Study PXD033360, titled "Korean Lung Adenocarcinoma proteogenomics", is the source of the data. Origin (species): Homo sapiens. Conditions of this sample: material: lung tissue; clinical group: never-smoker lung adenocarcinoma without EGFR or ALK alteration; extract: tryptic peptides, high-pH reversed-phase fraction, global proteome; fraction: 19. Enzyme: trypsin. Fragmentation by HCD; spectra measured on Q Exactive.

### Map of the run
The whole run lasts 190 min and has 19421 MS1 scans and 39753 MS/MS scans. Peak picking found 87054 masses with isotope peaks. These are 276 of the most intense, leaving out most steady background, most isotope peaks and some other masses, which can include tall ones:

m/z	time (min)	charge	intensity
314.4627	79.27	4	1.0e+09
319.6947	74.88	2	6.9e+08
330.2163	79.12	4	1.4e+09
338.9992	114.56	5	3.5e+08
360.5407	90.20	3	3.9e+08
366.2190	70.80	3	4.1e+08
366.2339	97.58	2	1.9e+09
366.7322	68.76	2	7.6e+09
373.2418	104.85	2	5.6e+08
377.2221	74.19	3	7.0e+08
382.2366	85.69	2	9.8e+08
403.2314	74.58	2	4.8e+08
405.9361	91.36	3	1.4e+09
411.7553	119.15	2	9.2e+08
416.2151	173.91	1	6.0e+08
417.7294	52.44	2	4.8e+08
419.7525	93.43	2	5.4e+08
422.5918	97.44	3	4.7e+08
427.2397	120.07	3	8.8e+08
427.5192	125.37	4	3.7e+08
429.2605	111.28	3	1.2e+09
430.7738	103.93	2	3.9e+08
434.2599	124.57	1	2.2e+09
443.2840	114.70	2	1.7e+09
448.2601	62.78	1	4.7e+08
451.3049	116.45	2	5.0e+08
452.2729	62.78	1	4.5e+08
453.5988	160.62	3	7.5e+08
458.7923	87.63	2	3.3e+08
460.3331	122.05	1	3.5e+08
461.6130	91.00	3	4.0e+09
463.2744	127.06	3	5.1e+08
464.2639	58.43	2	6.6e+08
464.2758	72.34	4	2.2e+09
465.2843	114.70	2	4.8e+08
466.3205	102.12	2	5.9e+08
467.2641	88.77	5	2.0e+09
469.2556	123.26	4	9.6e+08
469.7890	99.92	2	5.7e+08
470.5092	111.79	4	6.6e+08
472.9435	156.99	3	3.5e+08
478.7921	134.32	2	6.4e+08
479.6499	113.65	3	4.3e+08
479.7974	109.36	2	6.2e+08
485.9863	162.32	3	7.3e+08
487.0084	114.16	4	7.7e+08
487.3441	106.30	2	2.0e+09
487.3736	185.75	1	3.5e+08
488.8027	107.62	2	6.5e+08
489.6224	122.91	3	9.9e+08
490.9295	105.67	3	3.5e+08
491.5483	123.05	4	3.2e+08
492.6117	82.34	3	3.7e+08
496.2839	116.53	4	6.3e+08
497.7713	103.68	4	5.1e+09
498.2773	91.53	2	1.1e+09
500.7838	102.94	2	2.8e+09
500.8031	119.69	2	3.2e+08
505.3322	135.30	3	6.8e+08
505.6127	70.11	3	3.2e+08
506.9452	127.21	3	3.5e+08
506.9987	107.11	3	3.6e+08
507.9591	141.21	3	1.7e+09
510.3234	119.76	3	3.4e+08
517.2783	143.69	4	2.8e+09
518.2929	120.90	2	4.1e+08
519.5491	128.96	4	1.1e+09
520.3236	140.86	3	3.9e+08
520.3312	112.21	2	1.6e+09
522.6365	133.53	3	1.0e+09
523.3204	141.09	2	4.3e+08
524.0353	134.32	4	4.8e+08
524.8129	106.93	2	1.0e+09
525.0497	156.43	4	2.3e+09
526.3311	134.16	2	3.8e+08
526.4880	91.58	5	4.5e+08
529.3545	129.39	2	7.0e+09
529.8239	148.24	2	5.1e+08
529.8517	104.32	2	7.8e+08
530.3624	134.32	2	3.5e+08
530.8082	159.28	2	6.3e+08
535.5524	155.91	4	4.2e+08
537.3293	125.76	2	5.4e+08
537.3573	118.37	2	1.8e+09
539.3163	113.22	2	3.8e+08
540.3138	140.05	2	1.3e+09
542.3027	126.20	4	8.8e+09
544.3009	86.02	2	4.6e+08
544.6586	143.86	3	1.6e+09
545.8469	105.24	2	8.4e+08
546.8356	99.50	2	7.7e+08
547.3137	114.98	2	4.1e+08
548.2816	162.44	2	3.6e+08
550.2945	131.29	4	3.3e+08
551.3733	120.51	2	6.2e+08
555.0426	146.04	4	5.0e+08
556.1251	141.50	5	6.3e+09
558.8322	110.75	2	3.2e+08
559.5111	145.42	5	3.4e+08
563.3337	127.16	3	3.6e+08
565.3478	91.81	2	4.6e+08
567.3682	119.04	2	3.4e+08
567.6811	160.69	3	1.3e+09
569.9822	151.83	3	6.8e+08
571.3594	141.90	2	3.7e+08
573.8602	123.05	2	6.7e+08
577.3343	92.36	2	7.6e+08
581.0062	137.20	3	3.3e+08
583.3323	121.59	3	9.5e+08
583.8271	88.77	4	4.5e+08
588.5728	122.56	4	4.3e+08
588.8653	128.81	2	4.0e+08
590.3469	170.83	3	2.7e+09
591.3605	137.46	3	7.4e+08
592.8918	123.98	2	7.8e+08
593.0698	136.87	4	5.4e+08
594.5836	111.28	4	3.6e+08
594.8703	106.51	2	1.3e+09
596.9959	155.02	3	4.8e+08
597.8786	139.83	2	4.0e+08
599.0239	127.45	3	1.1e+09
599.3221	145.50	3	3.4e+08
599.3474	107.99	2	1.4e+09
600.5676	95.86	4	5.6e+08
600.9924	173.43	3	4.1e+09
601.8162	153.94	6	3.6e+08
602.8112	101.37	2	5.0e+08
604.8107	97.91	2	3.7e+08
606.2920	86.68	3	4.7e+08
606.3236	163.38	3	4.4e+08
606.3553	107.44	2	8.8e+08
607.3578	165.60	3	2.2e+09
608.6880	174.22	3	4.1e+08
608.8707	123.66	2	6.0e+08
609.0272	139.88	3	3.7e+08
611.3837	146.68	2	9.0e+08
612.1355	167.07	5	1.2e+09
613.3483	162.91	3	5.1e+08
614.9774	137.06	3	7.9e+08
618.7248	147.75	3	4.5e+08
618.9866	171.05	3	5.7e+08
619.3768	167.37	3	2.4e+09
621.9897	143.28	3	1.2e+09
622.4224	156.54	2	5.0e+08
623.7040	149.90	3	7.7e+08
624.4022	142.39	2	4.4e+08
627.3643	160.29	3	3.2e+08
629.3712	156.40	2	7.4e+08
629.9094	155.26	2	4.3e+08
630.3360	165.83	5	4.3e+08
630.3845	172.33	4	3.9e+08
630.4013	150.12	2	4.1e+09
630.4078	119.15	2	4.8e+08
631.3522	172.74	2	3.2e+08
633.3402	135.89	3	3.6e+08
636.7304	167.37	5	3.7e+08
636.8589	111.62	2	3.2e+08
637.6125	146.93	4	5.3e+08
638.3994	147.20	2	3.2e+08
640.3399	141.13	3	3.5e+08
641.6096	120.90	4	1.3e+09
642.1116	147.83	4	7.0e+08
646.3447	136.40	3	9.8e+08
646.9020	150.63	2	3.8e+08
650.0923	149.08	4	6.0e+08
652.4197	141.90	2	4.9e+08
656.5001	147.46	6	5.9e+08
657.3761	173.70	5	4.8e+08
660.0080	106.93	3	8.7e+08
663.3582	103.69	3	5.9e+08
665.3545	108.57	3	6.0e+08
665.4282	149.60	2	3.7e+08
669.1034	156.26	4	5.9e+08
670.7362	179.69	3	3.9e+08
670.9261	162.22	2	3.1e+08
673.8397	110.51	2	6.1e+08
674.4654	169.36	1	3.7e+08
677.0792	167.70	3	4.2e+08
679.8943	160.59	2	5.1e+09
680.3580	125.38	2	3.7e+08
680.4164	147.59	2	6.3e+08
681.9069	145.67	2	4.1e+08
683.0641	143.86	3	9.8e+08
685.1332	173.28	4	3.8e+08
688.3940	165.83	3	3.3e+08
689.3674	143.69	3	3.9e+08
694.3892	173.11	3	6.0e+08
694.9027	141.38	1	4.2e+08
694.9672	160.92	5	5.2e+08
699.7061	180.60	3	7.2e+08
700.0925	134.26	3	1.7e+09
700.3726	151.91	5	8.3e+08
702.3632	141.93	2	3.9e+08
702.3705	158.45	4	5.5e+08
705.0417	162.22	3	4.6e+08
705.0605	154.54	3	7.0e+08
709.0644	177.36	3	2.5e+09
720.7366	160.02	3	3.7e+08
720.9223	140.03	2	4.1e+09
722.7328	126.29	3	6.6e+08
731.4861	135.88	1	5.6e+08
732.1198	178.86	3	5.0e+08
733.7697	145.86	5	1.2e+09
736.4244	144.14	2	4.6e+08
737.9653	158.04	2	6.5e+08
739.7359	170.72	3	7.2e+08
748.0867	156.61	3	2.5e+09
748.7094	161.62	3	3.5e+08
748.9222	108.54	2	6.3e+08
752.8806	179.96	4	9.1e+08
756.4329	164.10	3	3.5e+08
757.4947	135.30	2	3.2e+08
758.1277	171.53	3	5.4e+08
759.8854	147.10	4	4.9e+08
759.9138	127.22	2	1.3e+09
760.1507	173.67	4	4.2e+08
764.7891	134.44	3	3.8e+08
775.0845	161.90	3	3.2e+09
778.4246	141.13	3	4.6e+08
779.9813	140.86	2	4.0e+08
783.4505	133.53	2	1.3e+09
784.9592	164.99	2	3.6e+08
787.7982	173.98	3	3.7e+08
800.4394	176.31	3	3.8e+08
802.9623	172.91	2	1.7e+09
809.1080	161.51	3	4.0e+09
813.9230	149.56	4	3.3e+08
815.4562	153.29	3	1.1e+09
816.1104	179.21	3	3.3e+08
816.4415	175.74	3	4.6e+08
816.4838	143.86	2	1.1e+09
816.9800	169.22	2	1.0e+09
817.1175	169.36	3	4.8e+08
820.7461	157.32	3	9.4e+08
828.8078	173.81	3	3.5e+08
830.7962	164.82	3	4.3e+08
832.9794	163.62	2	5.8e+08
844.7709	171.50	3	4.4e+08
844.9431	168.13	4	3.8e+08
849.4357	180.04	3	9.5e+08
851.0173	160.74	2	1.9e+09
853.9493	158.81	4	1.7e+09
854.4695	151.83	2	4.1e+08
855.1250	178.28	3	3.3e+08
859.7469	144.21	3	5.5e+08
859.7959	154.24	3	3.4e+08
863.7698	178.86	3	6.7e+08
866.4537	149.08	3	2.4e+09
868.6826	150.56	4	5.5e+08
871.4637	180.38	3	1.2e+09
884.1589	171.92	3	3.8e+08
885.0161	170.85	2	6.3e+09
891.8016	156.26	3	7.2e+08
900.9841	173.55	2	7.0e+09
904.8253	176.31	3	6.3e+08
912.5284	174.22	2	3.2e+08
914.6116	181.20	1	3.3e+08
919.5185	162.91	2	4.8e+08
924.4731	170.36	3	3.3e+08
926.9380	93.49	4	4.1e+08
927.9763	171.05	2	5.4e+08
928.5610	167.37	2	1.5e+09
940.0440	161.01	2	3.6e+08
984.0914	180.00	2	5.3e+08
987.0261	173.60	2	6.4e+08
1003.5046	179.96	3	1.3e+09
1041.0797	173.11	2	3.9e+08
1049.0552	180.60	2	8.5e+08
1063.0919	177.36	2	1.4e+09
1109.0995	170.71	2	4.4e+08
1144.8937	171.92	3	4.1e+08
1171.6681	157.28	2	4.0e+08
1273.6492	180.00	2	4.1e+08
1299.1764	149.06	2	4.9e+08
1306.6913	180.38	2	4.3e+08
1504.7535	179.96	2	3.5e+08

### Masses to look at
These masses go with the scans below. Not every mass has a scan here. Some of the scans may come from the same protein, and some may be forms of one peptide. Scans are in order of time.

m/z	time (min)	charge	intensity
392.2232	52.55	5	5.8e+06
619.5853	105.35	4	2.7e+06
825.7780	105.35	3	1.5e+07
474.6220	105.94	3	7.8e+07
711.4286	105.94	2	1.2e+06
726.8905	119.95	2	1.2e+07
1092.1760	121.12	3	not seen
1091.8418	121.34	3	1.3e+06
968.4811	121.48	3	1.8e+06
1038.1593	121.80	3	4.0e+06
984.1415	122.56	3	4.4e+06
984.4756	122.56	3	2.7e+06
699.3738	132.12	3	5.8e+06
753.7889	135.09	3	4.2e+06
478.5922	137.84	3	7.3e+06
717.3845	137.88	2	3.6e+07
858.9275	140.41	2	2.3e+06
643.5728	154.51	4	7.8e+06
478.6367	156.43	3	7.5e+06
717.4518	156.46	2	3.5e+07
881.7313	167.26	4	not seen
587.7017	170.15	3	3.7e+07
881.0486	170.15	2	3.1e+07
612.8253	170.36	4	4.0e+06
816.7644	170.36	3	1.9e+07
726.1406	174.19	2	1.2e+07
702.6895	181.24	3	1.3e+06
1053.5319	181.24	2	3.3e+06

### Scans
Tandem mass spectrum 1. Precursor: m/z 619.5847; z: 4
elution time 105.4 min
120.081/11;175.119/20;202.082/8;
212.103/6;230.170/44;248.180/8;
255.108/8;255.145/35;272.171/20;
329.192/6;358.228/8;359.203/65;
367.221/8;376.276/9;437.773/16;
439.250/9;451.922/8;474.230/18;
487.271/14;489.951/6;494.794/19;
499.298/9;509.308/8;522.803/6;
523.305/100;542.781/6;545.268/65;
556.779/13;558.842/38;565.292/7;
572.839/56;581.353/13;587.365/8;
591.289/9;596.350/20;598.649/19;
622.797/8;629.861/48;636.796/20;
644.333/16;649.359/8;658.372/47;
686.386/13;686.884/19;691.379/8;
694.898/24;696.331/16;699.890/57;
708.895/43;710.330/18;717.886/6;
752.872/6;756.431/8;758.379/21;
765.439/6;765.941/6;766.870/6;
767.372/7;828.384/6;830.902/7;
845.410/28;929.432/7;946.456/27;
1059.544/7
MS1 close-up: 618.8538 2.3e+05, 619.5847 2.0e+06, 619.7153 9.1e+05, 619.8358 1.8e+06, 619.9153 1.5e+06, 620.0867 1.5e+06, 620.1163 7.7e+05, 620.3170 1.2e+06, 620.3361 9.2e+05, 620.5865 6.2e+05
Interpreted peaks: {"175.119": "y1", "272.171": "y2", "359.203": "y3", "474.230": "y4", "545.268": "y5", "644.333": "y6", "758.379": "y7", "845.410": "y8", "946.456": "y9", "1059.544": "y10", "437.773": "b4++", "494.794": "b5++", "523.305": "b6++", "572.839": "b7++", "629.861": "b8++", "658.372": "b9++", "708.895": "b10++", "765.439": "b11++", "255.145": "y2-NH3", "828.384": "y8-NH3", "929.432": "y9-NH3", "699.890": "b10-H2O++", "756.431": "b11-H2O++", "202.082": "int. SN", "230.170": "tag ion", "765.941": "b11++ 13C"}
Proposed sequence: (+229.16)-K(+229.16)GTENGVNGTLTSNVADSPR
Assignment confidence: firm, 99%
Close rivals: n/a
Source protein: Translocating chain-associated membrane protein 1 (TRAM1, Q15629)

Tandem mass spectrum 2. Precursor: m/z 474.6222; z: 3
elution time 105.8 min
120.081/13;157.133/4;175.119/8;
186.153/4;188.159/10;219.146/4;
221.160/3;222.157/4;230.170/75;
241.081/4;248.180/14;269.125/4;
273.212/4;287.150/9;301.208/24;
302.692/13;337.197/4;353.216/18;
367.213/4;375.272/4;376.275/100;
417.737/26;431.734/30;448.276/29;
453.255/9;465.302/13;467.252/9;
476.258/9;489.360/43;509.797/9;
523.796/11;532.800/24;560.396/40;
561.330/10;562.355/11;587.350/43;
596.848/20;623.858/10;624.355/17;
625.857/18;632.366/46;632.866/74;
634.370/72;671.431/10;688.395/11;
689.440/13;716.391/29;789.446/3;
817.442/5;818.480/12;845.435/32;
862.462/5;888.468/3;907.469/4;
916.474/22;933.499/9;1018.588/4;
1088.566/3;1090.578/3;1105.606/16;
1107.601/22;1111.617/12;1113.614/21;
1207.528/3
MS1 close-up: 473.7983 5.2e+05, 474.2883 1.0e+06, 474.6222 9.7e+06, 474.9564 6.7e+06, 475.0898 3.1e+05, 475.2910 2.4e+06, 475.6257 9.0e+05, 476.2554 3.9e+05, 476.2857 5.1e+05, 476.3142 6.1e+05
Interpreted peaks: {"376.275": "y1", "489.360": "y2", "560.396": "y3", "689.440": "y4", "818.480": "y5", "561.330": "y7++", "301.208": "b1", "448.276": "b2", "302.692": "b3++", "367.213": "b4++", "862.462": "b5", "431.734": "b5++", "933.499": "b6", "467.252": "b6++", "523.796": "b7++", "671.431": "y4-H2O", "587.350": "b3-NH3", "716.391": "b4-NH3", "845.435": "b5-NH3", "916.474": "b6-NH3", "273.212": "a1", "120.081": "F immonium", "230.170": "tag ion"}
Proposed sequence: (+229.16)-AFREEAIK(+229.16)
Assignment confidence: firm, 99%
Close rivals: n/a
Source protein: X-ray repair cross-complementing protein 5 (XRCC5, P13010)

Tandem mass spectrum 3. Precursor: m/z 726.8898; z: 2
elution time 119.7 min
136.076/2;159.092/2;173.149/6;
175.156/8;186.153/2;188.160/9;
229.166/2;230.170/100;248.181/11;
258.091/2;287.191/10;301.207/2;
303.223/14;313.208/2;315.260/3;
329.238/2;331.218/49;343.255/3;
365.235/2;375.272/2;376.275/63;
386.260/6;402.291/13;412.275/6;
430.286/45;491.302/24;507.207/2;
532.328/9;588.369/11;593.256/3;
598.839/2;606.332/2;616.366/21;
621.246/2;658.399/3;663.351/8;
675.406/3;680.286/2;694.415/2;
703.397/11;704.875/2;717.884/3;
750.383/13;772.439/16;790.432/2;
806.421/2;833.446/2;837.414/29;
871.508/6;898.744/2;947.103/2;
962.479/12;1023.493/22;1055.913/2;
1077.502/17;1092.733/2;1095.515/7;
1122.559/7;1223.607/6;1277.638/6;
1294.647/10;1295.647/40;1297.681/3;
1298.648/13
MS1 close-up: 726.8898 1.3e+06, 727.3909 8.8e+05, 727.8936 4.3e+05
Interpreted peaks: {"376.275": "y1", "491.302": "y2", "606.332": "y3", "663.351": "y4", "750.383": "y5", "837.414": "y6", "1023.493": "y7", "1122.559": "y8", "331.218": "b1", "430.286": "b2", "616.366": "b3", "703.397": "b4", "790.432": "b5", "962.479": "b7", "1077.502": "b8", "412.275": "b2-H2O", "303.223": "a1", "402.291": "a2", "588.369": "a3", "675.406": "a4", "717.884": "prec-H2O++", "159.092": "W immonium", "230.170": "tag ion"}
Proposed sequence: (+229.16)-TVWSSGDDK(+229.16)
Assignment confidence: firm, 99%
Close rivals: n/a
Source protein: Kunitz-type protease inhibitor 2 (SPINT2, O43291)

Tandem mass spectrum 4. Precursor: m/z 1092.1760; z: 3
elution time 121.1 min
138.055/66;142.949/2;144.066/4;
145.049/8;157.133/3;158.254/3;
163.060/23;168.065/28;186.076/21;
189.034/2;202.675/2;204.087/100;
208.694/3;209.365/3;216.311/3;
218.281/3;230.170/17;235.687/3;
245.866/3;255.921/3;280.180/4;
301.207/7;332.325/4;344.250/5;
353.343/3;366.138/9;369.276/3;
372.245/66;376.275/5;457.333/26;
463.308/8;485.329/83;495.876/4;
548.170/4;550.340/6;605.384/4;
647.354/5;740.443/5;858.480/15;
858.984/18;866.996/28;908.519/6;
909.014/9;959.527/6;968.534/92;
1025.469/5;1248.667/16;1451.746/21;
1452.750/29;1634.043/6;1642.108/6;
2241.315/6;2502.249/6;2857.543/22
Interpreted peaks: {"376.275": "y1", "463.308": "y2", "550.340": "y3", "1248.667": "y10", "301.207": "b1", "372.245": "b2", "485.329": "b3", "740.443": "b6", "647.354": "y4-NH3", "344.250": "a2", "457.333": "a3", "138.055": "HexNAc fragment oxonium", "144.066": "HexNAc fragment oxonium", "168.065": "HexNAc-2H2O oxonium", "186.076": "HexNAc-H2O oxonium", "204.087": "HexNAc oxonium", "366.138": "HexHexNAc oxonium", "866.996": "Y0++", "968.534": "Y1++", "230.170": "tag ion"}
Proposed sequence: (+229.16)-AAIPSALDTN(+1540.53)SSK(+229.16) with an M+1 precursor
Assignment confidence: good, 90%
Close rivals: n/a
Source protein: Galectin-3-binding protein (LGALS3BP, Q08380)

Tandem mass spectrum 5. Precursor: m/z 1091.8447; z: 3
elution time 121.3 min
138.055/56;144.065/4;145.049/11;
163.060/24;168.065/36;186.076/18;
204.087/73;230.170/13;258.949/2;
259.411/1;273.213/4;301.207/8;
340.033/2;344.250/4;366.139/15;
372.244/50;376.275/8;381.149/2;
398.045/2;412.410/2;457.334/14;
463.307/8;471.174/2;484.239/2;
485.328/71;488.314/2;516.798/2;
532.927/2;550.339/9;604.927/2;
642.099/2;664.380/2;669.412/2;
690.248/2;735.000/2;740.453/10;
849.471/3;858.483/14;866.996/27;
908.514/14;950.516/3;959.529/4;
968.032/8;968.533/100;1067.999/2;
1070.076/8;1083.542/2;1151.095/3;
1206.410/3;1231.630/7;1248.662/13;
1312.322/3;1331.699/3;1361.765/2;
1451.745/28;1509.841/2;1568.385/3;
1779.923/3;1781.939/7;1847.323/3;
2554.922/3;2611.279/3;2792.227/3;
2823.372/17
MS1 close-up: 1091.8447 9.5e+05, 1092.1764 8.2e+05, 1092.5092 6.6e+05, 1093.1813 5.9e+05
Interpreted peaks: {"376.275": "y1", "463.307": "y2", "550.339": "y3", "664.380": "y4", "1248.662": "y10", "301.207": "b1", "372.244": "b2", "485.328": "b3", "669.412": "b5", "740.453": "b6", "1231.630": "y10-NH3", "273.213": "a1", "344.250": "a2", "457.334": "a3", "138.055": "HexNAc fragment oxonium", "144.065": "HexNAc fragment oxonium", "168.065": "HexNAc-2H2O oxonium", "186.076": "HexNAc-H2O oxonium", "204.087": "HexNAc oxonium", "366.139": "HexHexNAc oxonium", "866.996": "Y0++", "968.533": "Y1++", "1070.076": "Y2++", "1151.095": "Y3++", "484.239": "int. PSALD", "230.170": "tag ion"}
Proposed sequence: (+229.16)-AAIPSALDTN(+1540.53)SSK(+229.16)
Assignment confidence: good, 90%
Close rivals: n/a
Source protein: Galectin-3-binding protein (LGALS3BP, Q08380)

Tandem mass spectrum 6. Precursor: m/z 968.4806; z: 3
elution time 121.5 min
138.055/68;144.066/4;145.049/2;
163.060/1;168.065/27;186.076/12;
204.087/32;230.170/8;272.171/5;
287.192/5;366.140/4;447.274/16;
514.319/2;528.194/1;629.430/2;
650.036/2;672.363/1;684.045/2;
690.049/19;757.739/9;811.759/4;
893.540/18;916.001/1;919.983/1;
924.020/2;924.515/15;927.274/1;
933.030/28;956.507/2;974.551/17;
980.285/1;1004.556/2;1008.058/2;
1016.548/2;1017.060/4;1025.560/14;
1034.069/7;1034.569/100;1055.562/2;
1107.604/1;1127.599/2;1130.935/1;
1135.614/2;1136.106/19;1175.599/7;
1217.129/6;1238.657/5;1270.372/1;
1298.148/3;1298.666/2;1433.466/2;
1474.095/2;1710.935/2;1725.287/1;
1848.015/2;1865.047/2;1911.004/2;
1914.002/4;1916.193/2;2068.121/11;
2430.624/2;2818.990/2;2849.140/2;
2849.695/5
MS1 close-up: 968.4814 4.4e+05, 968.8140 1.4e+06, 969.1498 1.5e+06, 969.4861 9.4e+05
Interpreted peaks: {"272.171": "y2", "629.430": "y3", "893.540": "y5", "447.274": "y5++", "1238.657": "y8", "287.192": "b1", "514.319": "b3", "1055.562": "b8-H2O", "138.055": "HexNAc fragment oxonium", "144.066": "HexNAc fragment oxonium", "168.065": "HexNAc-2H2O oxonium", "186.076": "HexNAc-H2O oxonium", "204.087": "HexNAc oxonium", "366.140": "HexHexNAc oxonium", "528.194": "Hex2HexNAc oxonium", "690.049": "Y1+++", "757.739": "Y2+++", "811.759": "Y3+++", "933.030": "Y0++", "1034.569": "Y1++", "1107.604": "Y1+Fuc++", "1136.106": "Y2++", "1217.129": "Y3++", "1865.047": "Y0", "2068.121": "Y1", "230.170": "tag ion"}
Proposed sequence: (+229.16)-GLN(+1038.38)LTEDTYK(+229.16)PR
Assignment confidence: good, 90%
Close rivals: n/a
Source protein: Galectin-3-binding protein (LGALS3BP, Q08380)

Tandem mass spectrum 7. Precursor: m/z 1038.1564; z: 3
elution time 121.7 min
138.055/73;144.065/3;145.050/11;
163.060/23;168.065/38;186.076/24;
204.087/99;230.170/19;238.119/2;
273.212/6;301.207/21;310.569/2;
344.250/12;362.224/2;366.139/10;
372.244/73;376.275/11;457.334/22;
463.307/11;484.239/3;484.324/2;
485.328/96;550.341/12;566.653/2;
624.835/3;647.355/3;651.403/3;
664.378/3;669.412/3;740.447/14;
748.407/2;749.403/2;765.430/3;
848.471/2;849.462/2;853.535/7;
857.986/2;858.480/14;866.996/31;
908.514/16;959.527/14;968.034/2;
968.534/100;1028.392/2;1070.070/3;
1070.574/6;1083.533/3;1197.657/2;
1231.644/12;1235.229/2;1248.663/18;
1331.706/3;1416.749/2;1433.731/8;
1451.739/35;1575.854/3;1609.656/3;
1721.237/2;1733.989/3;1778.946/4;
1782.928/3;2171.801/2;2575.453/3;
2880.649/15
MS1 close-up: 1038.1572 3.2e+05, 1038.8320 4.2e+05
Interpreted peaks: {"376.275": "y1", "463.307": "y2", "550.341": "y3", "664.378": "y4", "765.430": "y5", "1248.663": "y10", "624.835": "y10++", "301.207": "b1", "372.244": "b2", "485.328": "b3", "669.412": "b5", "740.447": "b6", "853.535": "b7", "647.355": "y4-NH3", "748.407": "y5-NH3", "1231.644": "y10-NH3", "651.403": "b5-H2O", "273.212": "a1", "344.250": "a2", "457.334": "a3", "138.055": "HexNAc fragment oxonium", "144.065": "HexNAc fragment oxonium", "168.065": "HexNAc-2H2O oxonium", "186.076": "HexNAc-H2O oxonium", "204.087": "HexNAc oxonium", "366.139": "HexHexNAc oxonium", "866.996": "Y0++", "968.534": "Y1++", "1070.070": "Y2++", "484.239": "int. PSALD", "230.170": "tag ion", "1070.574": "Y2++ 13C"}
Proposed sequence: (+229.16)-AAIPSALDTN(+1378.48)SSK(+229.16) with an M+1 precursor
Assignment confidence: good, 90%
Close rivals: n/a
Source protein: Galectin-3-binding protein (LGALS3BP, Q08380)

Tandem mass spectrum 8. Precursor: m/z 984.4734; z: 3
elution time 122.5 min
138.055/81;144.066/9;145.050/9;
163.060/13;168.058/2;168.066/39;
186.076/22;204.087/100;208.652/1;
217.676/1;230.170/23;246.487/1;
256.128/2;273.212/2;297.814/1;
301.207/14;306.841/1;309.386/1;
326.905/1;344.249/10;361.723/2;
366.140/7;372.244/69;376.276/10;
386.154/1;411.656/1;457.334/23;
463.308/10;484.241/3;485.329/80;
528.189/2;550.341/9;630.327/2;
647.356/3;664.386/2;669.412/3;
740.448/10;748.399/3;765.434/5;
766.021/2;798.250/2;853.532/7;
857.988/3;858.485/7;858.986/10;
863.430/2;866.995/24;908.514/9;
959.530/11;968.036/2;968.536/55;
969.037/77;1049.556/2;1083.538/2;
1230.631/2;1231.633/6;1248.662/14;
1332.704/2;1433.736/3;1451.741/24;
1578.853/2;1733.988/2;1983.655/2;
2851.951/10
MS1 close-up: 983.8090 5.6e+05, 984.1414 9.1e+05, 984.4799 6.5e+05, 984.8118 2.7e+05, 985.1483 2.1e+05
Interpreted peaks: {"376.276": "y1", "463.308": "y2", "550.341": "y3", "664.386": "y4", "765.434": "y5", "1248.662": "y10", "301.207": "b1", "372.244": "b2", "485.329": "b3", "669.412": "b5", "740.448": "b6", "853.532": "b7", "647.356": "y4-NH3", "748.399": "y5-NH3", "863.430": "y6-NH3", "1231.633": "y10-NH3", "273.212": "a1", "344.249": "a2", "457.334": "a3", "138.055": "HexNAc fragment oxonium", "144.066": "HexNAc fragment oxonium", "168.066": "HexNAc-2H2O oxonium", "186.076": "HexNAc-H2O oxonium", "204.087": "HexNAc oxonium", "366.140": "HexHexNAc oxonium", "528.189": "Hex2HexNAc oxonium", "866.995": "Y0++", "968.536": "Y1++", "256.128": "int. PSA", "484.241": "int. PSALD", "230.170": "tag ion", "969.037": "Y1++ 13C"}
Proposed sequence: (+229.16)-AAIPSALDTN(+1216.42)SSK(+229.16) with an M+2 precursor
Assignment confidence: good, 90%
Close rivals: n/a
Source protein: Galectin-3-binding protein (LGALS3BP, Q08380)

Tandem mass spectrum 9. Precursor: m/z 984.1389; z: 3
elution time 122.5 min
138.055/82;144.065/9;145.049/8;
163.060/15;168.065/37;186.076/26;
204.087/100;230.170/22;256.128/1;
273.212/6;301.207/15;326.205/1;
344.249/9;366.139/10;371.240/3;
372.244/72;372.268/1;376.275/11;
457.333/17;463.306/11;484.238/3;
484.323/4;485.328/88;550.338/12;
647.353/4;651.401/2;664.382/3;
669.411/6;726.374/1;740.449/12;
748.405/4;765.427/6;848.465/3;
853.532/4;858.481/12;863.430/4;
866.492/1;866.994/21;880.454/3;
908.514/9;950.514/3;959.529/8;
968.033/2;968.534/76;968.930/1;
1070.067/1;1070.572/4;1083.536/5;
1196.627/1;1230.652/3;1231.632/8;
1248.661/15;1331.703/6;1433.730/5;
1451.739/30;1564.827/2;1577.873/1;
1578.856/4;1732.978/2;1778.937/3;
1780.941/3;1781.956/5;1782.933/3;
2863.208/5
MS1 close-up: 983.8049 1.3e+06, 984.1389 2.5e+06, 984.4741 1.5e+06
Interpreted peaks: {"376.275": "y1", "463.306": "y2", "550.338": "y3", "664.382": "y4", "765.427": "y5", "880.454": "y6", "1248.661": "y10", "301.207": "b1", "372.244": "b2", "485.328": "b3", "669.411": "b5", "740.449": "b6", "853.532": "b7", "647.353": "y4-NH3", "748.405": "y5-NH3", "863.430": "y6-NH3", "1230.652": "y10-H2O", "1231.632": "y10-NH3", "651.401": "b5-H2O", "273.212": "a1", "344.249": "a2", "457.333": "a3", "138.055": "HexNAc fragment oxonium", "144.065": "HexNAc fragment oxonium", "168.065": "HexNAc-2H2O oxonium", "186.076": "HexNAc-H2O oxonium", "204.087": "HexNAc oxonium", "366.139": "HexHexNAc oxonium", "866.994": "Y0++", "968.534": "Y1++", "1070.067": "Y2++", "1732.978": "Y0", "256.128": "int. PSA", "484.238": "int. PSALD", "230.170": "tag ion", "1070.572": "Y2++ 13C"}
Proposed sequence: (+229.16)-AAIPSALDTN(+1216.42)SSK(+229.16) with an M+1 precursor
Assignment confidence: good, 90%
Close rivals: n/a
Source protein: Galectin-3-binding protein (LGALS3BP, Q08380)

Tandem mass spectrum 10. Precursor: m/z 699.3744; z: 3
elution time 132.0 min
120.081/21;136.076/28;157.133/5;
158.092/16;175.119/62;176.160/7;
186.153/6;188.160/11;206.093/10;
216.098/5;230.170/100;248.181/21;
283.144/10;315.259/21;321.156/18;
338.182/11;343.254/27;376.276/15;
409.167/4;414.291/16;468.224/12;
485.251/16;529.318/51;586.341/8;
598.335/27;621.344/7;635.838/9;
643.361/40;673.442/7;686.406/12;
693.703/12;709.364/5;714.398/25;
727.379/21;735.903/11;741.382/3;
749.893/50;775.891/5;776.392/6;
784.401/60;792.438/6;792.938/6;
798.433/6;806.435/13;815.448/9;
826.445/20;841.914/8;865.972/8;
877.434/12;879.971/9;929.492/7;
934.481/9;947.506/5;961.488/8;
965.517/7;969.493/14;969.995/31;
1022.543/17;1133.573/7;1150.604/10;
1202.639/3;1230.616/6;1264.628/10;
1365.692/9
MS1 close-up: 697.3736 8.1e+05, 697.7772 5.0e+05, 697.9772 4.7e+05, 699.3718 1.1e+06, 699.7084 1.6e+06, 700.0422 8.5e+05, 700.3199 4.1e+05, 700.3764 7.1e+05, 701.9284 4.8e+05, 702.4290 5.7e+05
Interpreted peaks: {"175.119": "y1", "338.182": "y2", "485.251": "y3", "598.335": "y4", "727.379": "y5", "826.445": "y6", "784.401": "y14++", "841.914": "y15++", "877.434": "y16++", "343.254": "b1", "414.291": "b2", "529.318": "b3", "586.341": "b4", "643.361": "b5", "714.398": "b6", "815.448": "b7", "929.492": "b8", "635.838": "b11++", "749.893": "b13++", "806.435": "b14++", "879.971": "b15++", "158.092": "y1-NH3", "321.156": "y2-NH3", "468.224": "y3-NH3", "709.364": "y5-H2O", "965.517": "y7-NH3", "1022.543": "y8-NH3", "1150.604": "y9-NH3", "1365.692": "y11-NH3", "775.891": "y14-NH3++", "741.382": "b13-NH3++", "315.259": "a1", "686.406": "a6", "693.703": "prec-NH3+++", "216.098": "int. TN", "120.081": "F immonium", "136.076": "Y immonium", "230.170": "tag ion", "776.392": "y14-NH3++ 13C"}
Proposed sequence: (+229.16)-LADGGATNQGRVEIFYR
Assignment confidence: firm, 99%
Close rivals: n/a
Source protein: Galectin-3-binding protein (LGALS3BP, Q08380)

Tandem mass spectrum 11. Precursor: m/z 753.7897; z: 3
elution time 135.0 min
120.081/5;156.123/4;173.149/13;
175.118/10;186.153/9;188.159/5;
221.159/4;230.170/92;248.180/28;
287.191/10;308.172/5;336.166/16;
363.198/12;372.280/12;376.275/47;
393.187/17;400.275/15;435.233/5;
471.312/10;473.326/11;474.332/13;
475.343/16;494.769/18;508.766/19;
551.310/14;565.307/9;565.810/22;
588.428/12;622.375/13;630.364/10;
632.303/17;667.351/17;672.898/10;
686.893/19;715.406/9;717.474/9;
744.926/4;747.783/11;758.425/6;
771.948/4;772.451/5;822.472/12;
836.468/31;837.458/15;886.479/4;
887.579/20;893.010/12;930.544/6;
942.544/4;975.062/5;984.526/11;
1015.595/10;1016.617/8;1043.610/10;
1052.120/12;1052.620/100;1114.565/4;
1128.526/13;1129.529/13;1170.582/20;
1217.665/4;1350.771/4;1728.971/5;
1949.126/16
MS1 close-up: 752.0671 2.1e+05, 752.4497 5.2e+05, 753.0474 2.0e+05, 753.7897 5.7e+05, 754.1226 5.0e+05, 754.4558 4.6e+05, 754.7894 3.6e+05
Interpreted peaks: {"376.275": "y1", "475.343": "y2", "588.428": "y3", "717.474": "y4", "887.579": "y6", "1016.617": "y7", "930.544": "y12++", "287.191": "b1", "400.275": "b2", "630.364": "b4", "758.425": "b5", "886.479": "b6", "622.375": "b7++", "686.893": "b8++", "715.406": "b9++", "771.948": "b10++", "836.468": "b11++", "893.010": "b12++", "942.544": "b13++", "372.280": "a2", "473.326": "a3", "747.783": "prec-H2O+++", "230.170": "tag ion", "772.451": "b10++ 13C"}
Proposed sequence: (+229.16)-GITEQQK(+229.16)EGLEIVK(+229.16)
Assignment confidence: firm, 99%
Close rivals: n/a
Source protein: X-ray repair cross-complementing protein 5 (XRCC5, P13010)

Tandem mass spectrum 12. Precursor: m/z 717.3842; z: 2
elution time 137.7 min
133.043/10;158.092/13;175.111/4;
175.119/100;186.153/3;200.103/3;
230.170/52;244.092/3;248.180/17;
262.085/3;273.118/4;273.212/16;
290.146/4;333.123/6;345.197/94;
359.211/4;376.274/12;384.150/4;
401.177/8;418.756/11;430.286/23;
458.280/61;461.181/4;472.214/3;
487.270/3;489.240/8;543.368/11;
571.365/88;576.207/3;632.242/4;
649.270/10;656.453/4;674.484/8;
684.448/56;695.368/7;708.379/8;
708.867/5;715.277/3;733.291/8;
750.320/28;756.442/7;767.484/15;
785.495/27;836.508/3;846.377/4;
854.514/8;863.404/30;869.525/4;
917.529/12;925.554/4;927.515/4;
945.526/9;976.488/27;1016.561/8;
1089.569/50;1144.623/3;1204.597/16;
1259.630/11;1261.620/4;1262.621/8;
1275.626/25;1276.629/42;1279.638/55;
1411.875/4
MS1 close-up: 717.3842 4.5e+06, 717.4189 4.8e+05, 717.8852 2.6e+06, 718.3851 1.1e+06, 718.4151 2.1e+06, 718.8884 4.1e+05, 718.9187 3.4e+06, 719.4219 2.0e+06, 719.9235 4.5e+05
Interpreted peaks: {"175.119": "y1", "290.146": "y2", "489.240": "y4", "649.270": "y5", "750.320": "y6", "863.404": "y7", "976.488": "y8", "1089.569": "y9", "345.197": "b1", "458.280": "b2", "571.365": "b3", "684.448": "b4", "785.495": "b5", "945.526": "b6", "1016.561": "b7", "1144.623": "b8", "158.092": "y1-NH3", "273.118": "y2-NH3", "401.177": "y3-NH3", "472.214": "y4-NH3", "632.242": "y5-NH3", "733.291": "y6-NH3", "846.377": "y7-NH3", "767.484": "b5-H2O", "927.515": "b6-H2O", "430.286": "a2", "543.368": "a3", "656.453": "a4", "917.529": "a6", "708.379": "prec-H2O++", "708.867": "prec-NH3++", "200.103": "int. AQ", "244.092": "int. QD", "262.085": "int. TC(+57.02)", "333.123": "int. TC(+57.02)A", "461.181": "int. TC(+57.02)AQ", "133.043": "C(cam) immonium", "230.170": "tag ion"}
Proposed sequence: (+229.16)-DLLLTC(+57.02)AQDR
Assignment confidence: firm, 99%
Close rivals: n/a
Source protein: Echinoderm microtubule-associated protein-like 4 (EML4, Q9HC35)

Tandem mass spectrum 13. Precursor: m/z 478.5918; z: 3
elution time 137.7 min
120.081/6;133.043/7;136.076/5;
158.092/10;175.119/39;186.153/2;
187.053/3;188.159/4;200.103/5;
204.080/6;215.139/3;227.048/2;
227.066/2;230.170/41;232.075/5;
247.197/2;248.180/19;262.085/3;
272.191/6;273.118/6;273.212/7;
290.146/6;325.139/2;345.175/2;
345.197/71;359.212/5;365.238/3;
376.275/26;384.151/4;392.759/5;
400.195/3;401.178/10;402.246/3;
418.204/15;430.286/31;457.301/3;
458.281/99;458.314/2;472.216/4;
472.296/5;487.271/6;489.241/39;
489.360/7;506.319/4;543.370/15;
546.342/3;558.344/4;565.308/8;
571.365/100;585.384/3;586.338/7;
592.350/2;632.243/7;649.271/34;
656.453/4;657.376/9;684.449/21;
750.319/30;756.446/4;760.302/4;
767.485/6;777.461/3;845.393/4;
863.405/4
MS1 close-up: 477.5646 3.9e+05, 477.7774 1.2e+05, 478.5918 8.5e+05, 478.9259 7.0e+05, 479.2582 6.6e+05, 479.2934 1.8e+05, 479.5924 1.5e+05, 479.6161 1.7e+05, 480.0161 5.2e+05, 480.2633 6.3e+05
Same neutral mass as scan 12, at another charge and at about the same time. Shared peaks include that scan's b3, b4, y1, y2, y4, y5, y6 and y7.
Interpreted peaks: {"175.119": "y1", "290.146": "y2", "418.204": "y3", "489.241": "y4", "649.271": "y5", "325.139": "y5++", "750.319": "y6", "863.405": "y7", "345.197": "b1", "458.281": "b2", "571.365": "b3", "684.449": "b4", "158.092": "y1-NH3", "273.118": "y2-NH3", "400.195": "y3-H2O", "401.178": "y3-NH3", "472.216": "y4-NH3", "632.243": "y5-NH3", "845.393": "y7-H2O", "767.485": "b5-H2O", "430.286": "a2", "543.370": "a3", "656.453": "a4", "200.103": "int. AQ", "204.080": "int. C(+57.02)A-CO", "215.139": "int. LT", "232.075": "int. C(+57.02)A", "262.085": "int. TC(+57.02)", "133.043": "C(cam) immonium", "230.170": "tag ion"}
Proposed sequence: (+229.16)-DLLLTC(+57.02)AQDR
Assignment confidence: firm, 99%
Close rivals: n/a
Source protein: Echinoderm microtubule-associated protein-like 4 (EML4, Q9HC35)

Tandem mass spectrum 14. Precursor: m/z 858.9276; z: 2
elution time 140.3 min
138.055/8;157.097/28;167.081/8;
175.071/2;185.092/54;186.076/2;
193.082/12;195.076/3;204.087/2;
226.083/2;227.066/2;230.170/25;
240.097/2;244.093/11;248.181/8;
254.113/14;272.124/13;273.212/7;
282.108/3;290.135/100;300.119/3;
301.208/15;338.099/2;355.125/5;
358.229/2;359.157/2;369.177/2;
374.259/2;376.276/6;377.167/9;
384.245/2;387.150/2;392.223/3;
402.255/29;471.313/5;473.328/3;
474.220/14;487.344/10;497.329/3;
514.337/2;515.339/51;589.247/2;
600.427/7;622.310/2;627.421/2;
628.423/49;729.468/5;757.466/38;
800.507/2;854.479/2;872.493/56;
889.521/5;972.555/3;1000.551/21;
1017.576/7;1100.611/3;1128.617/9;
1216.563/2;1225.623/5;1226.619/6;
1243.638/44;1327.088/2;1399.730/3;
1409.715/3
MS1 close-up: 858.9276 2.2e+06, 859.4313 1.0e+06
Interpreted peaks: {"193.082": "y2", "290.135": "y3", "377.167": "y4", "474.220": "y5", "589.247": "y6", "301.208": "b1", "402.255": "b2", "515.339": "b3", "628.423": "b4", "757.466": "b5", "872.493": "b6", "1000.551": "b7", "1128.617": "b8", "1243.638": "b9", "175.071": "y2-H2O", "272.124": "y3-H2O", "359.157": "y4-H2O", "384.245": "b2-H2O", "497.329": "b3-H2O", "854.479": "b6-H2O", "1225.623": "b9-H2O", "1226.619": "b9-NH3", "1409.715": "b11-H2O", "273.212": "a1", "374.259": "a2", "487.344": "a3", "600.427": "a4", "729.468": "a5", "972.555": "a7", "1100.611": "a8", "157.097": "int. PS-CO", "167.081": "int. PS-H2O", "185.092": "int. PS", "244.093": "int. DQ", "282.108": "int. DPS-H2O", "300.119": "int. DPS", "369.177": "int. PSPS", "230.170": "tag ion"}
Proposed sequence: (+229.16)-ATLLEDQQDPSPSS
Assignment confidence: firm, 99%
Close rivals: n/a
Source protein: Echinoderm microtubule-associated protein-like 4 (EML4, Q9HC35)

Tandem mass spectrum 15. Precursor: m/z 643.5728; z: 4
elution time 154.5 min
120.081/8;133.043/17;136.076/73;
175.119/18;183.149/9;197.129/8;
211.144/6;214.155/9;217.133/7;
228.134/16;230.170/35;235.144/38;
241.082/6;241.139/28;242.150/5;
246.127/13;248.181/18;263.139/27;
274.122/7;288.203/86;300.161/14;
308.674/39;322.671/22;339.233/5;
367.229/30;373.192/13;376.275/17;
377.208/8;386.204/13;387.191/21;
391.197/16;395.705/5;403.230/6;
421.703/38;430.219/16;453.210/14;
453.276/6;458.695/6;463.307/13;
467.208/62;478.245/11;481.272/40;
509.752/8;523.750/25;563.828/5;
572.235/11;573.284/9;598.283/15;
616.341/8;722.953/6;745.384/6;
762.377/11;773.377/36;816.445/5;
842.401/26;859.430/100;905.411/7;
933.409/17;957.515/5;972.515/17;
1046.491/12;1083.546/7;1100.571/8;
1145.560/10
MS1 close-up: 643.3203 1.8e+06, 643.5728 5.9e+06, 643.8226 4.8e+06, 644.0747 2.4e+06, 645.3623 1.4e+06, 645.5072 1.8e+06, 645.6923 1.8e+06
Interpreted peaks: {"175.119": "y1", "288.203": "y2", "403.230": "y3", "367.229": "b1", "481.272": "b2", "241.139": "b2++", "322.671": "b3++", "773.377": "b4", "387.191": "b4++", "933.409": "b5", "467.208": "b5++", "1046.491": "b6", "523.750": "b6++", "1145.560": "b7", "573.284": "b7++", "386.204": "y3-NH3", "762.377": "y6-CH4SO", "859.430": "y7-CH4SO", "905.411": "y7-H2O", "453.210": "y7-H2O++", "972.515": "y8-CH4SO", "509.752": "y8-H2O++", "1100.571": "y9-CH4SO", "458.695": "b5-NH3++", "339.233": "a1", "453.276": "a2", "616.341": "a3", "745.384": "a4", "183.149": "int. LP-CO", "211.144": "int. LP", "214.155": "int. QL-CO", "228.134": "int. VQ", "235.144": "int. VY-CO", "242.150": "int. QL", "246.127": "int. C(+57.02)L-CO", "263.139": "int. VY", "274.122": "int. C(+57.02)L", "373.192": "int. C(+57.02)LV", "391.197": "int. YVQ", "120.081": "F immonium", "133.043": "C(cam) immonium", "136.076": "Y immonium", "230.170": "tag ion"}
Proposed sequence: (+229.16)-HNYEC(+57.02)LVYVQLPFM(+15.99)EDLR
Assignment confidence: firm, 99%
Close rivals: n/a
Source protein: X-ray repair cross-complementing protein 5 (XRCC5, P13010)

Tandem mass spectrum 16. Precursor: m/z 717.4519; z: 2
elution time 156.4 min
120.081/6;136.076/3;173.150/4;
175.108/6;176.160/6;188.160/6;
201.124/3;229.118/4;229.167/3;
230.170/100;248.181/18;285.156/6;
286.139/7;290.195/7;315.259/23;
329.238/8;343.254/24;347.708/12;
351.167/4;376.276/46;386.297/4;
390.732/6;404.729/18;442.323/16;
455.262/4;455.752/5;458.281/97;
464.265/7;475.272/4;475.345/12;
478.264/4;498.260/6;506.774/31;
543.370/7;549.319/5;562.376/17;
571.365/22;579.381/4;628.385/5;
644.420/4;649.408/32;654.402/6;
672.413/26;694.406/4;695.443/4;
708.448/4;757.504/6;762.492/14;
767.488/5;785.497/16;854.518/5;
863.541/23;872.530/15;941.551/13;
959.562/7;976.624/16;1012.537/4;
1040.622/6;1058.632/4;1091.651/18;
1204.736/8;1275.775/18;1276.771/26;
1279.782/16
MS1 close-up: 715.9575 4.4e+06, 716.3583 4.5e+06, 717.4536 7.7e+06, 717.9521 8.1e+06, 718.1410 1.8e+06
Interpreted peaks: {"376.276": "y1", "475.345": "y2", "562.376": "y3", "649.408": "y4", "762.492": "y5", "863.541": "y6", "976.624": "y7", "1091.651": "y8", "343.254": "b1", "458.281": "b2", "571.365": "b3", "672.413": "b4", "785.497": "b5", "872.530": "b6", "959.562": "b7", "1058.632": "b8", "654.402": "b4-H2O", "767.488": "b5-H2O", "854.518": "b6-H2O", "941.551": "b7-H2O", "1040.622": "b8-H2O", "315.259": "a1", "543.370": "a3", "644.420": "a4", "757.504": "a5", "708.448": "prec-H2O++", "201.124": "int. LS", "229.118": "int. DI", "230.170": "tag ion"}
Proposed sequence: (+229.16)-IDITLSSVK(+229.16)
Assignment confidence: firm, 99%
Close rivals: n/a
Source protein: Galectin-3-binding protein (LGALS3BP, Q08380)

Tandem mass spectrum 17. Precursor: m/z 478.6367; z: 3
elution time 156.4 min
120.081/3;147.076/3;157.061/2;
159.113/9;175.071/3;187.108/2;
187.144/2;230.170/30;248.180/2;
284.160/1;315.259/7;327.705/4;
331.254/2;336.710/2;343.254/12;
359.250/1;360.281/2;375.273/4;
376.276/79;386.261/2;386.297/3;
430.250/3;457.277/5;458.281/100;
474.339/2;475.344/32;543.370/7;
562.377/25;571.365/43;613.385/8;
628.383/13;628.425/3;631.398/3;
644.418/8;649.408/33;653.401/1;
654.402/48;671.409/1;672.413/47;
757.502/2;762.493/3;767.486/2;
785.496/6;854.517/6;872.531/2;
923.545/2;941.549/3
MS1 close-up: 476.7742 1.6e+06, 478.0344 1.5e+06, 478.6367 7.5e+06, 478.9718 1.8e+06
Same neutral mass as scan 16, at another charge and at about the same time. The peaks in common include that scan's b4, b5, b6, y1, y2, y3, y4 and y5.
Interpreted peaks: {"376.276": "y1", "475.344": "y2", "562.377": "y3", "649.408": "y4", "762.493": "y5", "343.254": "b1", "458.281": "b2", "571.365": "b3", "672.413": "b4", "785.496": "b5", "872.531": "b6", "359.250": "y1-NH3", "631.398": "y4-H2O", "654.402": "b4-H2O", "767.486": "b5-H2O", "854.517": "b6-H2O", "941.549": "b7-H2O", "315.259": "a1", "543.370": "a3", "644.418": "a4", "757.502": "a5", "147.076": "int. SS-CO", "157.061": "int. SS-H2O", "159.113": "int. SV-CO", "175.071": "int. SS", "187.108": "int. SV", "230.170": "tag ion"}
Proposed sequence: (+229.16)-IDITLSSVK(+229.16)
Assignment confidence: firm, 99%
Close rivals: n/a
Source protein: Galectin-3-binding protein (LGALS3BP, Q08380)

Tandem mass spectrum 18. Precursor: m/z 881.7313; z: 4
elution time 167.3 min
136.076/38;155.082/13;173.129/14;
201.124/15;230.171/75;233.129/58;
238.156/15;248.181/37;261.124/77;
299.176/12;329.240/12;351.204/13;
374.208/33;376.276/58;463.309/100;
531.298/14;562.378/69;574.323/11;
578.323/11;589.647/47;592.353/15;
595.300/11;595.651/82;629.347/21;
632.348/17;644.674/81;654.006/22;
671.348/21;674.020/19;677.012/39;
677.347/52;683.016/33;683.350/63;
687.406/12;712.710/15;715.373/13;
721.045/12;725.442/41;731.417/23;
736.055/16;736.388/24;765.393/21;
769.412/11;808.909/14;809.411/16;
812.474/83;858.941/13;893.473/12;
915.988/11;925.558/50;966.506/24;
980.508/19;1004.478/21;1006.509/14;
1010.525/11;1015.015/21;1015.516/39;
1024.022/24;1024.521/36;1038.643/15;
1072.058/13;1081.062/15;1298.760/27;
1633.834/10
Interpreted peaks: {"376.276": "y1", "463.309": "y2", "562.378": "y3", "725.442": "y4", "812.474": "y5", "925.558": "y6", "1038.643": "y7", "1298.760": "y9", "329.240": "b1", "629.347": "b4", "578.323": "b8++", "671.348": "b10++", "765.393": "b12++", "808.909": "b13++", "592.353": "y8-H2O++", "374.208": "int. IPY", "574.323": "int. PYIIS", "136.076": "Y immonium", "230.171": "tag ion", "809.411": "b13++ 13C"}
Proposed sequence: (+229.16)-VNGELRQEGETSSM(+15.99)IFSIPYIISYVSK(+229.16) with an M+2 precursor
Assignment confidence: good, 90%
Close rivals: n/a
Source protein: Oxaloacetate tautomerase FAHD1, mitochondrial (FAHD1, Q6P587)

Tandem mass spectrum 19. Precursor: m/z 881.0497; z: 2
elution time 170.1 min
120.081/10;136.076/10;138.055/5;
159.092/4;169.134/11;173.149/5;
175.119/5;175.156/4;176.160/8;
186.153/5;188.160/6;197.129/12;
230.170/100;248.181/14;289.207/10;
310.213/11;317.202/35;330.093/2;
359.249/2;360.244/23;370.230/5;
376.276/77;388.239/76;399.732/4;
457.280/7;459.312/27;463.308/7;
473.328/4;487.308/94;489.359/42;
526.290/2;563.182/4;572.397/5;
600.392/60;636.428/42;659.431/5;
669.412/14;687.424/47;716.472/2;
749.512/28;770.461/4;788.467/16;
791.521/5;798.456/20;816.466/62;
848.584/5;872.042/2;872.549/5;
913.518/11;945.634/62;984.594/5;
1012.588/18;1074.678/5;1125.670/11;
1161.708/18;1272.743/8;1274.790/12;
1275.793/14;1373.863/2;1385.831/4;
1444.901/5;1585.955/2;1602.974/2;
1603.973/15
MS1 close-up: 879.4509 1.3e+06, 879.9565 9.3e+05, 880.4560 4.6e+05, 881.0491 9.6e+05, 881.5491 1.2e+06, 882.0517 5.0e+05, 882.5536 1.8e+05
Interpreted peaks: {"376.276": "y1", "489.359": "y2", "636.428": "y3", "749.512": "y4", "848.584": "y5", "945.634": "y6", "1074.678": "y7", "1161.708": "y8", "1274.790": "y9", "1373.863": "y10", "1444.901": "y11", "317.202": "b1", "388.239": "b2", "487.308": "b3", "600.392": "b4", "687.424": "b5", "816.466": "b6", "913.518": "b7", "1012.588": "b8", "1125.670": "b9", "1272.743": "b10", "1385.831": "b11", "359.249": "y1-NH3", "370.230": "b2-H2O", "669.412": "b5-H2O", "798.456": "b6-H2O", "289.207": "a1", "360.244": "a2", "459.312": "a3", "572.397": "a4", "659.431": "a5", "788.467": "a6", "984.594": "a8", "872.042": "prec-H2O++", "169.134": "int. PV-CO", "197.129": "int. PV", "310.213": "int. PVL", "457.280": "int. PVLF", "120.081": "F immonium", "230.170": "tag ion", "1275.793": "y9 13C"}
Proposed sequence: (+229.16)-SAVLSEPVLFLK(+229.16)
Assignment confidence: firm, 99%
Close rivals: n/a
Source protein: Oxaloacetate tautomerase FAHD1, mitochondrial (FAHD1, Q6P587)

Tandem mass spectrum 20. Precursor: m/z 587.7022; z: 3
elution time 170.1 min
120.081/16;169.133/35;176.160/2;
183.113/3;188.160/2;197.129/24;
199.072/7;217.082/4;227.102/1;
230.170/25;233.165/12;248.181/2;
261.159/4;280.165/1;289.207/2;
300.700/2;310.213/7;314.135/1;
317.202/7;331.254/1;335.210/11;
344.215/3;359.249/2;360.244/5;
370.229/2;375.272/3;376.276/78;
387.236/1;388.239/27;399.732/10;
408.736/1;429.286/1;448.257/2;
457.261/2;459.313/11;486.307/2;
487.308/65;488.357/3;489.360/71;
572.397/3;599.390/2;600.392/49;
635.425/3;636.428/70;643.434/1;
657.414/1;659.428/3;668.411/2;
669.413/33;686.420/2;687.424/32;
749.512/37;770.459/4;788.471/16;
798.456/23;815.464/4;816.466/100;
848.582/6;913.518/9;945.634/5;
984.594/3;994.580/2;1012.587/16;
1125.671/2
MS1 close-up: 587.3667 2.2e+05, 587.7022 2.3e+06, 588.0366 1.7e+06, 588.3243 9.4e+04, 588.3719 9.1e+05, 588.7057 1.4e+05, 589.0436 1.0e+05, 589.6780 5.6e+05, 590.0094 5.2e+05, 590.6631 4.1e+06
Same neutral mass as scan 19, in a different charge state and at about the same time. Recurring here: that scan's b8, b9, y1, y2, y3, y4, y5 and y6.
Interpreted peaks: {"376.276": "y1", "489.360": "y2", "636.428": "y3", "749.512": "y4", "848.582": "y5", "945.634": "y6", "317.202": "b1", "388.239": "b2", "487.308": "b3", "600.392": "b4", "687.424": "b5", "816.466": "b6", "913.518": "b7", "1012.587": "b8", "1125.671": "b9", "359.249": "y1-NH3", "370.229": "b2-H2O", "669.413": "b5-H2O", "798.456": "b6-H2O", "994.580": "b8-H2O", "289.207": "a1", "360.244": "a2", "459.313": "a3", "572.397": "a4", "659.428": "a5", "788.471": "a6", "984.594": "a8", "169.133": "int. PV-CO", "197.129": "int. PV", "199.072": "int. SE-H2O", "217.082": "int. SE", "227.102": "int. EP", "233.165": "int. LF-CO", "261.159": "int. LF", "310.213": "int. PVL", "314.135": "int. SEP", "120.081": "F immonium", "230.170": "tag ion"}
Proposed sequence: (+229.16)-SAVLSEPVLFLK(+229.16)
Assignment confidence: firm, 99%
Close rivals: n/a
Source protein: Oxaloacetate tautomerase FAHD1, mitochondrial (FAHD1, Q6P587)

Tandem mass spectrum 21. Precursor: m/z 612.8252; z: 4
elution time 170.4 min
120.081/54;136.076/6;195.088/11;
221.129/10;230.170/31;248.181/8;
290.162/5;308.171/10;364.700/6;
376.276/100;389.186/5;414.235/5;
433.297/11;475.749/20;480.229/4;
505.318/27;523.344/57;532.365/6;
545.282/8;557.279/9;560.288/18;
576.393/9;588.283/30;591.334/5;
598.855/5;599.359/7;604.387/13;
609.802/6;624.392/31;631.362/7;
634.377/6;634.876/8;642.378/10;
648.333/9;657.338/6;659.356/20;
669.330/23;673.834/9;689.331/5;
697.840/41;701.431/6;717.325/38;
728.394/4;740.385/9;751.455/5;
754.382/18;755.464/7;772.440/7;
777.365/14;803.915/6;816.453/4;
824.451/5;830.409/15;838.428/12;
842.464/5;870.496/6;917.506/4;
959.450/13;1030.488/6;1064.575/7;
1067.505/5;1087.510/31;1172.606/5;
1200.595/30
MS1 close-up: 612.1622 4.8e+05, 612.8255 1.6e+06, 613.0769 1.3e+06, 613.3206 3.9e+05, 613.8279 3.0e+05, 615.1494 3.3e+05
Interpreted peaks: {"376.276": "y1", "523.344": "y2", "624.392": "y3", "842.464": "y5", "659.356": "y16+++", "588.283": "b3", "717.325": "b4", "830.409": "b5", "959.450": "b6", "1030.488": "b7", "1087.510": "b8", "1200.595": "b9", "669.330": "b10++", "697.840": "b11++", "754.382": "b12++", "803.915": "b13++", "824.451": "y5-H2O", "689.331": "b11-NH3++", "838.428": "b14-H2O++", "560.288": "a3", "1172.606": "a9", "195.088": "int. HG", "308.171": "int. GIH", "120.081": "F immonium", "230.170": "tag ion"}
Proposed sequence: (+229.16)-ENDEIEAGIHGLVSMTFK(+229.16)
Assignment confidence: firm, 99%
Close rivals: n/a
Source protein: Oxaloacetate tautomerase FAHD1, mitochondrial (FAHD1, Q6P587)

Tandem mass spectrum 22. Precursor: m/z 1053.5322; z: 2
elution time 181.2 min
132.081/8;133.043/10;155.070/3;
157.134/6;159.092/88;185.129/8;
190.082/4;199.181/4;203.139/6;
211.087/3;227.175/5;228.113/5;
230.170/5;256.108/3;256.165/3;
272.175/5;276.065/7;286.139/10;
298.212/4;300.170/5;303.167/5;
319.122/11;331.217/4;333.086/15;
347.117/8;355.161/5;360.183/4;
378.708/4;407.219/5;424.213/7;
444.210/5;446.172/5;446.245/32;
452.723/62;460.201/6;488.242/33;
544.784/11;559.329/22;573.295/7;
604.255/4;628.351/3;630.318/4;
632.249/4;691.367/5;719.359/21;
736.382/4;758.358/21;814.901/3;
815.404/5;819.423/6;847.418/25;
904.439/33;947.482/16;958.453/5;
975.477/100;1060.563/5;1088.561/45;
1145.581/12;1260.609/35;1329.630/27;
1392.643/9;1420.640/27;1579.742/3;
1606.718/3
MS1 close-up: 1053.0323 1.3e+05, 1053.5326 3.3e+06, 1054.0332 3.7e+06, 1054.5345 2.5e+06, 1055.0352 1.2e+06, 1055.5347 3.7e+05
Interpreted peaks: {"203.139": "y2", "331.217": "b1", "446.245": "b2", "559.329": "b3", "719.359": "b4", "847.418": "b5", "904.439": "b6", "975.477": "b7", "1088.561": "b8", "1145.581": "b9", "1260.609": "b10", "1420.640": "b11", "1606.718": "b12", "185.129": "y2-H2O", "256.165": "y3-H2O", "958.453": "b7-NH3", "691.367": "a4", "819.423": "a5", "947.482": "a7", "1060.563": "a8", "1392.643": "a11", "199.181": "int. LL-CO", "227.175": "int. LL", "272.175": "int. WL-CO", "276.065": "int. DC(+57.02)", "286.139": "int. LGD", "298.212": "int. LLA", "300.170": "int. WL", "319.122": "int. C(+57.02)W-CO", "333.086": "int. GDC(+57.02)", "347.117": "int. C(+57.02)W", "446.172": "int. LGDC(+57.02)", "460.201": "int. C(+57.02)WL", "133.043": "C(cam) immonium", "159.092": "W immonium", "230.170": "tag ion"}
Proposed sequence: (+229.16)-TDIC(+57.02)QGALGDC(+57.02)WLLAAI
Assignment confidence: firm, 99%
Close rivals: n/a
Source protein: Calpain-1 catalytic subunit (CAPN1, P07384) (or a close relative)

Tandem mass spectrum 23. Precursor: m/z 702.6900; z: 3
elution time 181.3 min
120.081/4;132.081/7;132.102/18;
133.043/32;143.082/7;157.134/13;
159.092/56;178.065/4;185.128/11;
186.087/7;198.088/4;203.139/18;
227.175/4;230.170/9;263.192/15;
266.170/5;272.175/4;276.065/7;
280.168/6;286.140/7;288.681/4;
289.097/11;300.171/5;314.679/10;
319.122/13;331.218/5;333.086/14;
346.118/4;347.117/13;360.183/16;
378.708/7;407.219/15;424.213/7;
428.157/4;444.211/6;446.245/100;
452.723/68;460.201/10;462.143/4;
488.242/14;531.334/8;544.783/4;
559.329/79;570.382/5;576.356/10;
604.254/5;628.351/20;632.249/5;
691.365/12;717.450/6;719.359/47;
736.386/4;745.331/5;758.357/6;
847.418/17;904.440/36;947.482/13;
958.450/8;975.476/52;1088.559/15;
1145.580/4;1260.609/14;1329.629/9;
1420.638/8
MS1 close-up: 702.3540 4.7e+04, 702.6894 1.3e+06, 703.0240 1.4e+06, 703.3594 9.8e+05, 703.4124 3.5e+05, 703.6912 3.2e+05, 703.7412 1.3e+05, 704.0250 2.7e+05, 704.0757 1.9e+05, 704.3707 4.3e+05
Same neutral mass as scan 22, in a different charge state and at about the same time. Shared peaks include scan 22's b5, b6, b7, b8, b9, b10, b11 and y2.
Interpreted peaks: {"132.102": "y1", "203.139": "y2", "331.218": "b1", "446.245": "b2", "559.329": "b3", "719.359": "b4", "847.418": "b5", "904.440": "b6", "975.476": "b7", "1088.559": "b8", "1145.580": "b9", "1260.609": "b10", "1420.638": "b11", "185.128": "y2-H2O", "958.450": "b7-NH3", "531.334": "a3", "691.365": "a4", "947.482": "a7", "143.082": "int. AA", "186.087": "int. QG", "227.175": "int. LL", "272.175": "int. WL-CO", "276.065": "int. DC(+57.02)", "286.140": "int. LGD", "289.097": "int. C(+57.02)Q", "300.171": "int. WL", "319.122": "int. C(+57.02)W-CO", "333.086": "int. GDC(+57.02)", "346.118": "int. C(+57.02)QG", "347.117": "int. C(+57.02)W", "460.201": "int. C(+57.02)WL", "462.143": "int. DC(+57.02)W", "133.043": "C(cam) immonium", "159.092": "W immonium", "230.170": "tag ion"}
Proposed sequence: (+229.16)-TDIC(+57.02)QGALGDC(+57.02)WLLAAI
Assignment confidence: firm, 99%
Close rivals: n/a
Source protein: Calpain-1 catalytic subunit (CAPN1, P07384) (or a close relative)

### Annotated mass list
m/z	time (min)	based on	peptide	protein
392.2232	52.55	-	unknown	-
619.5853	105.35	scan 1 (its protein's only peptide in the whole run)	(+229.16)-K(+229.16)GTENGVNGTLTSNVADSPR	TRAM1 (rests on one peptide)
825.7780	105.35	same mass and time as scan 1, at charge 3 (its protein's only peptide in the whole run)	(+229.16)-K(+229.16)GTENGVNGTLTSNVADSPR	TRAM1 (rests on one peptide)
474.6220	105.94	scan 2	(+229.16)-AFREEAIK(+229.16)	XRCC5
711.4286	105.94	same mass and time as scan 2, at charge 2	(+229.16)-AFREEAIK(+229.16)	XRCC5
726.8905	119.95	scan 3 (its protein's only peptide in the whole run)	(+229.16)-TVWSSGDDK(+229.16)	SPINT2 (rests on one peptide)
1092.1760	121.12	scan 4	(+229.16)-AAIPSALDTN(+1540.53)SSK(+229.16) with an M+1 precursor	LGALS3BP
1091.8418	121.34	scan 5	(+229.16)-AAIPSALDTN(+1540.53)SSK(+229.16)	LGALS3BP
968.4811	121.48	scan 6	(+229.16)-GLN(+1038.38)LTEDTYK(+229.16)PR	LGALS3BP
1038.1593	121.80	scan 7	(+229.16)-AAIPSALDTN(+1378.48)SSK(+229.16) with an M+1 precursor	LGALS3BP
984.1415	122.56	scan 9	(+229.16)-AAIPSALDTN(+1216.42)SSK(+229.16) with an M+1 precursor	LGALS3BP
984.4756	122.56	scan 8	(+229.16)-AAIPSALDTN(+1216.42)SSK(+229.16) with an M+2 precursor	LGALS3BP
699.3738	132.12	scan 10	(+229.16)-LADGGATNQGRVEIFYR	LGALS3BP
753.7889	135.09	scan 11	(+229.16)-GITEQQK(+229.16)EGLEIVK(+229.16)	XRCC5
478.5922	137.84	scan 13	(+229.16)-DLLLTC(+57.02)AQDR	EML4
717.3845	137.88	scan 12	(+229.16)-DLLLTC(+57.02)AQDR	EML4
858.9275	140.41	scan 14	(+229.16)-ATLLEDQQDPSPSS	EML4
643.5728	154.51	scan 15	(+229.16)-HNYEC(+57.02)LVYVQLPFM(+15.99)EDLR	XRCC5
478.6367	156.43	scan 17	(+229.16)-IDITLSSVK(+229.16)	LGALS3BP
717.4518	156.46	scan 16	(+229.16)-IDITLSSVK(+229.16)	LGALS3BP
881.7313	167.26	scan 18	(+229.16)-VNGELRQEGETSSM(+15.99)IFSIPYIISYVSK(+229.16) with an M+2 precursor	FAHD1
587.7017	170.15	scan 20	(+229.16)-SAVLSEPVLFLK(+229.16)	FAHD1
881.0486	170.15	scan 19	(+229.16)-SAVLSEPVLFLK(+229.16)	FAHD1
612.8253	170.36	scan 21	(+229.16)-ENDEIEAGIHGLVSMTFK(+229.16)	FAHD1
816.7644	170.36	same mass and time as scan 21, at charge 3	(+229.16)-ENDEIEAGIHGLVSMTFK(+229.16)	FAHD1
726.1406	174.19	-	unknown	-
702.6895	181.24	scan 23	(+229.16)-TDIC(+57.02)QGALGDC(+57.02)WLLAAI	CAPN1 (or a close relative)
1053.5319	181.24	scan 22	(+229.16)-TDIC(+57.02)QGALGDC(+57.02)WLLAAI	CAPN1 (or a close relative)

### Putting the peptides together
- Scans 2, 11 and 15: 3 peptides of X-ray repair cross-complementing protein 5 (XRCC5, P13010). These scans cover residues 196-209, 414-431 and 641-648 of its 732 residues.
- Scans 4, 5, 6, 7, 8, 9, 10, 16 and 17: 4 peptides of Galectin-3-binding protein (LGALS3BP, Q08380). These scans cover residues 26-42, 217-225, 396-407 and 542-554 of its 585 residues.
- Scans 12, 13 and 14: 2 peptides of Echinoderm microtubule-associated protein-like 4 (EML4, Q9HC35). These scans cover residues 605-614 and 968-981 of its 981 residues.
- Scans 18, 19, 20 and 21: 3 peptides of Oxaloacetate tautomerase FAHD1, mitochondrial (FAHD1, Q6P587). These scans cover residues 33-44, 149-175 and 198-215 of its 221 residues.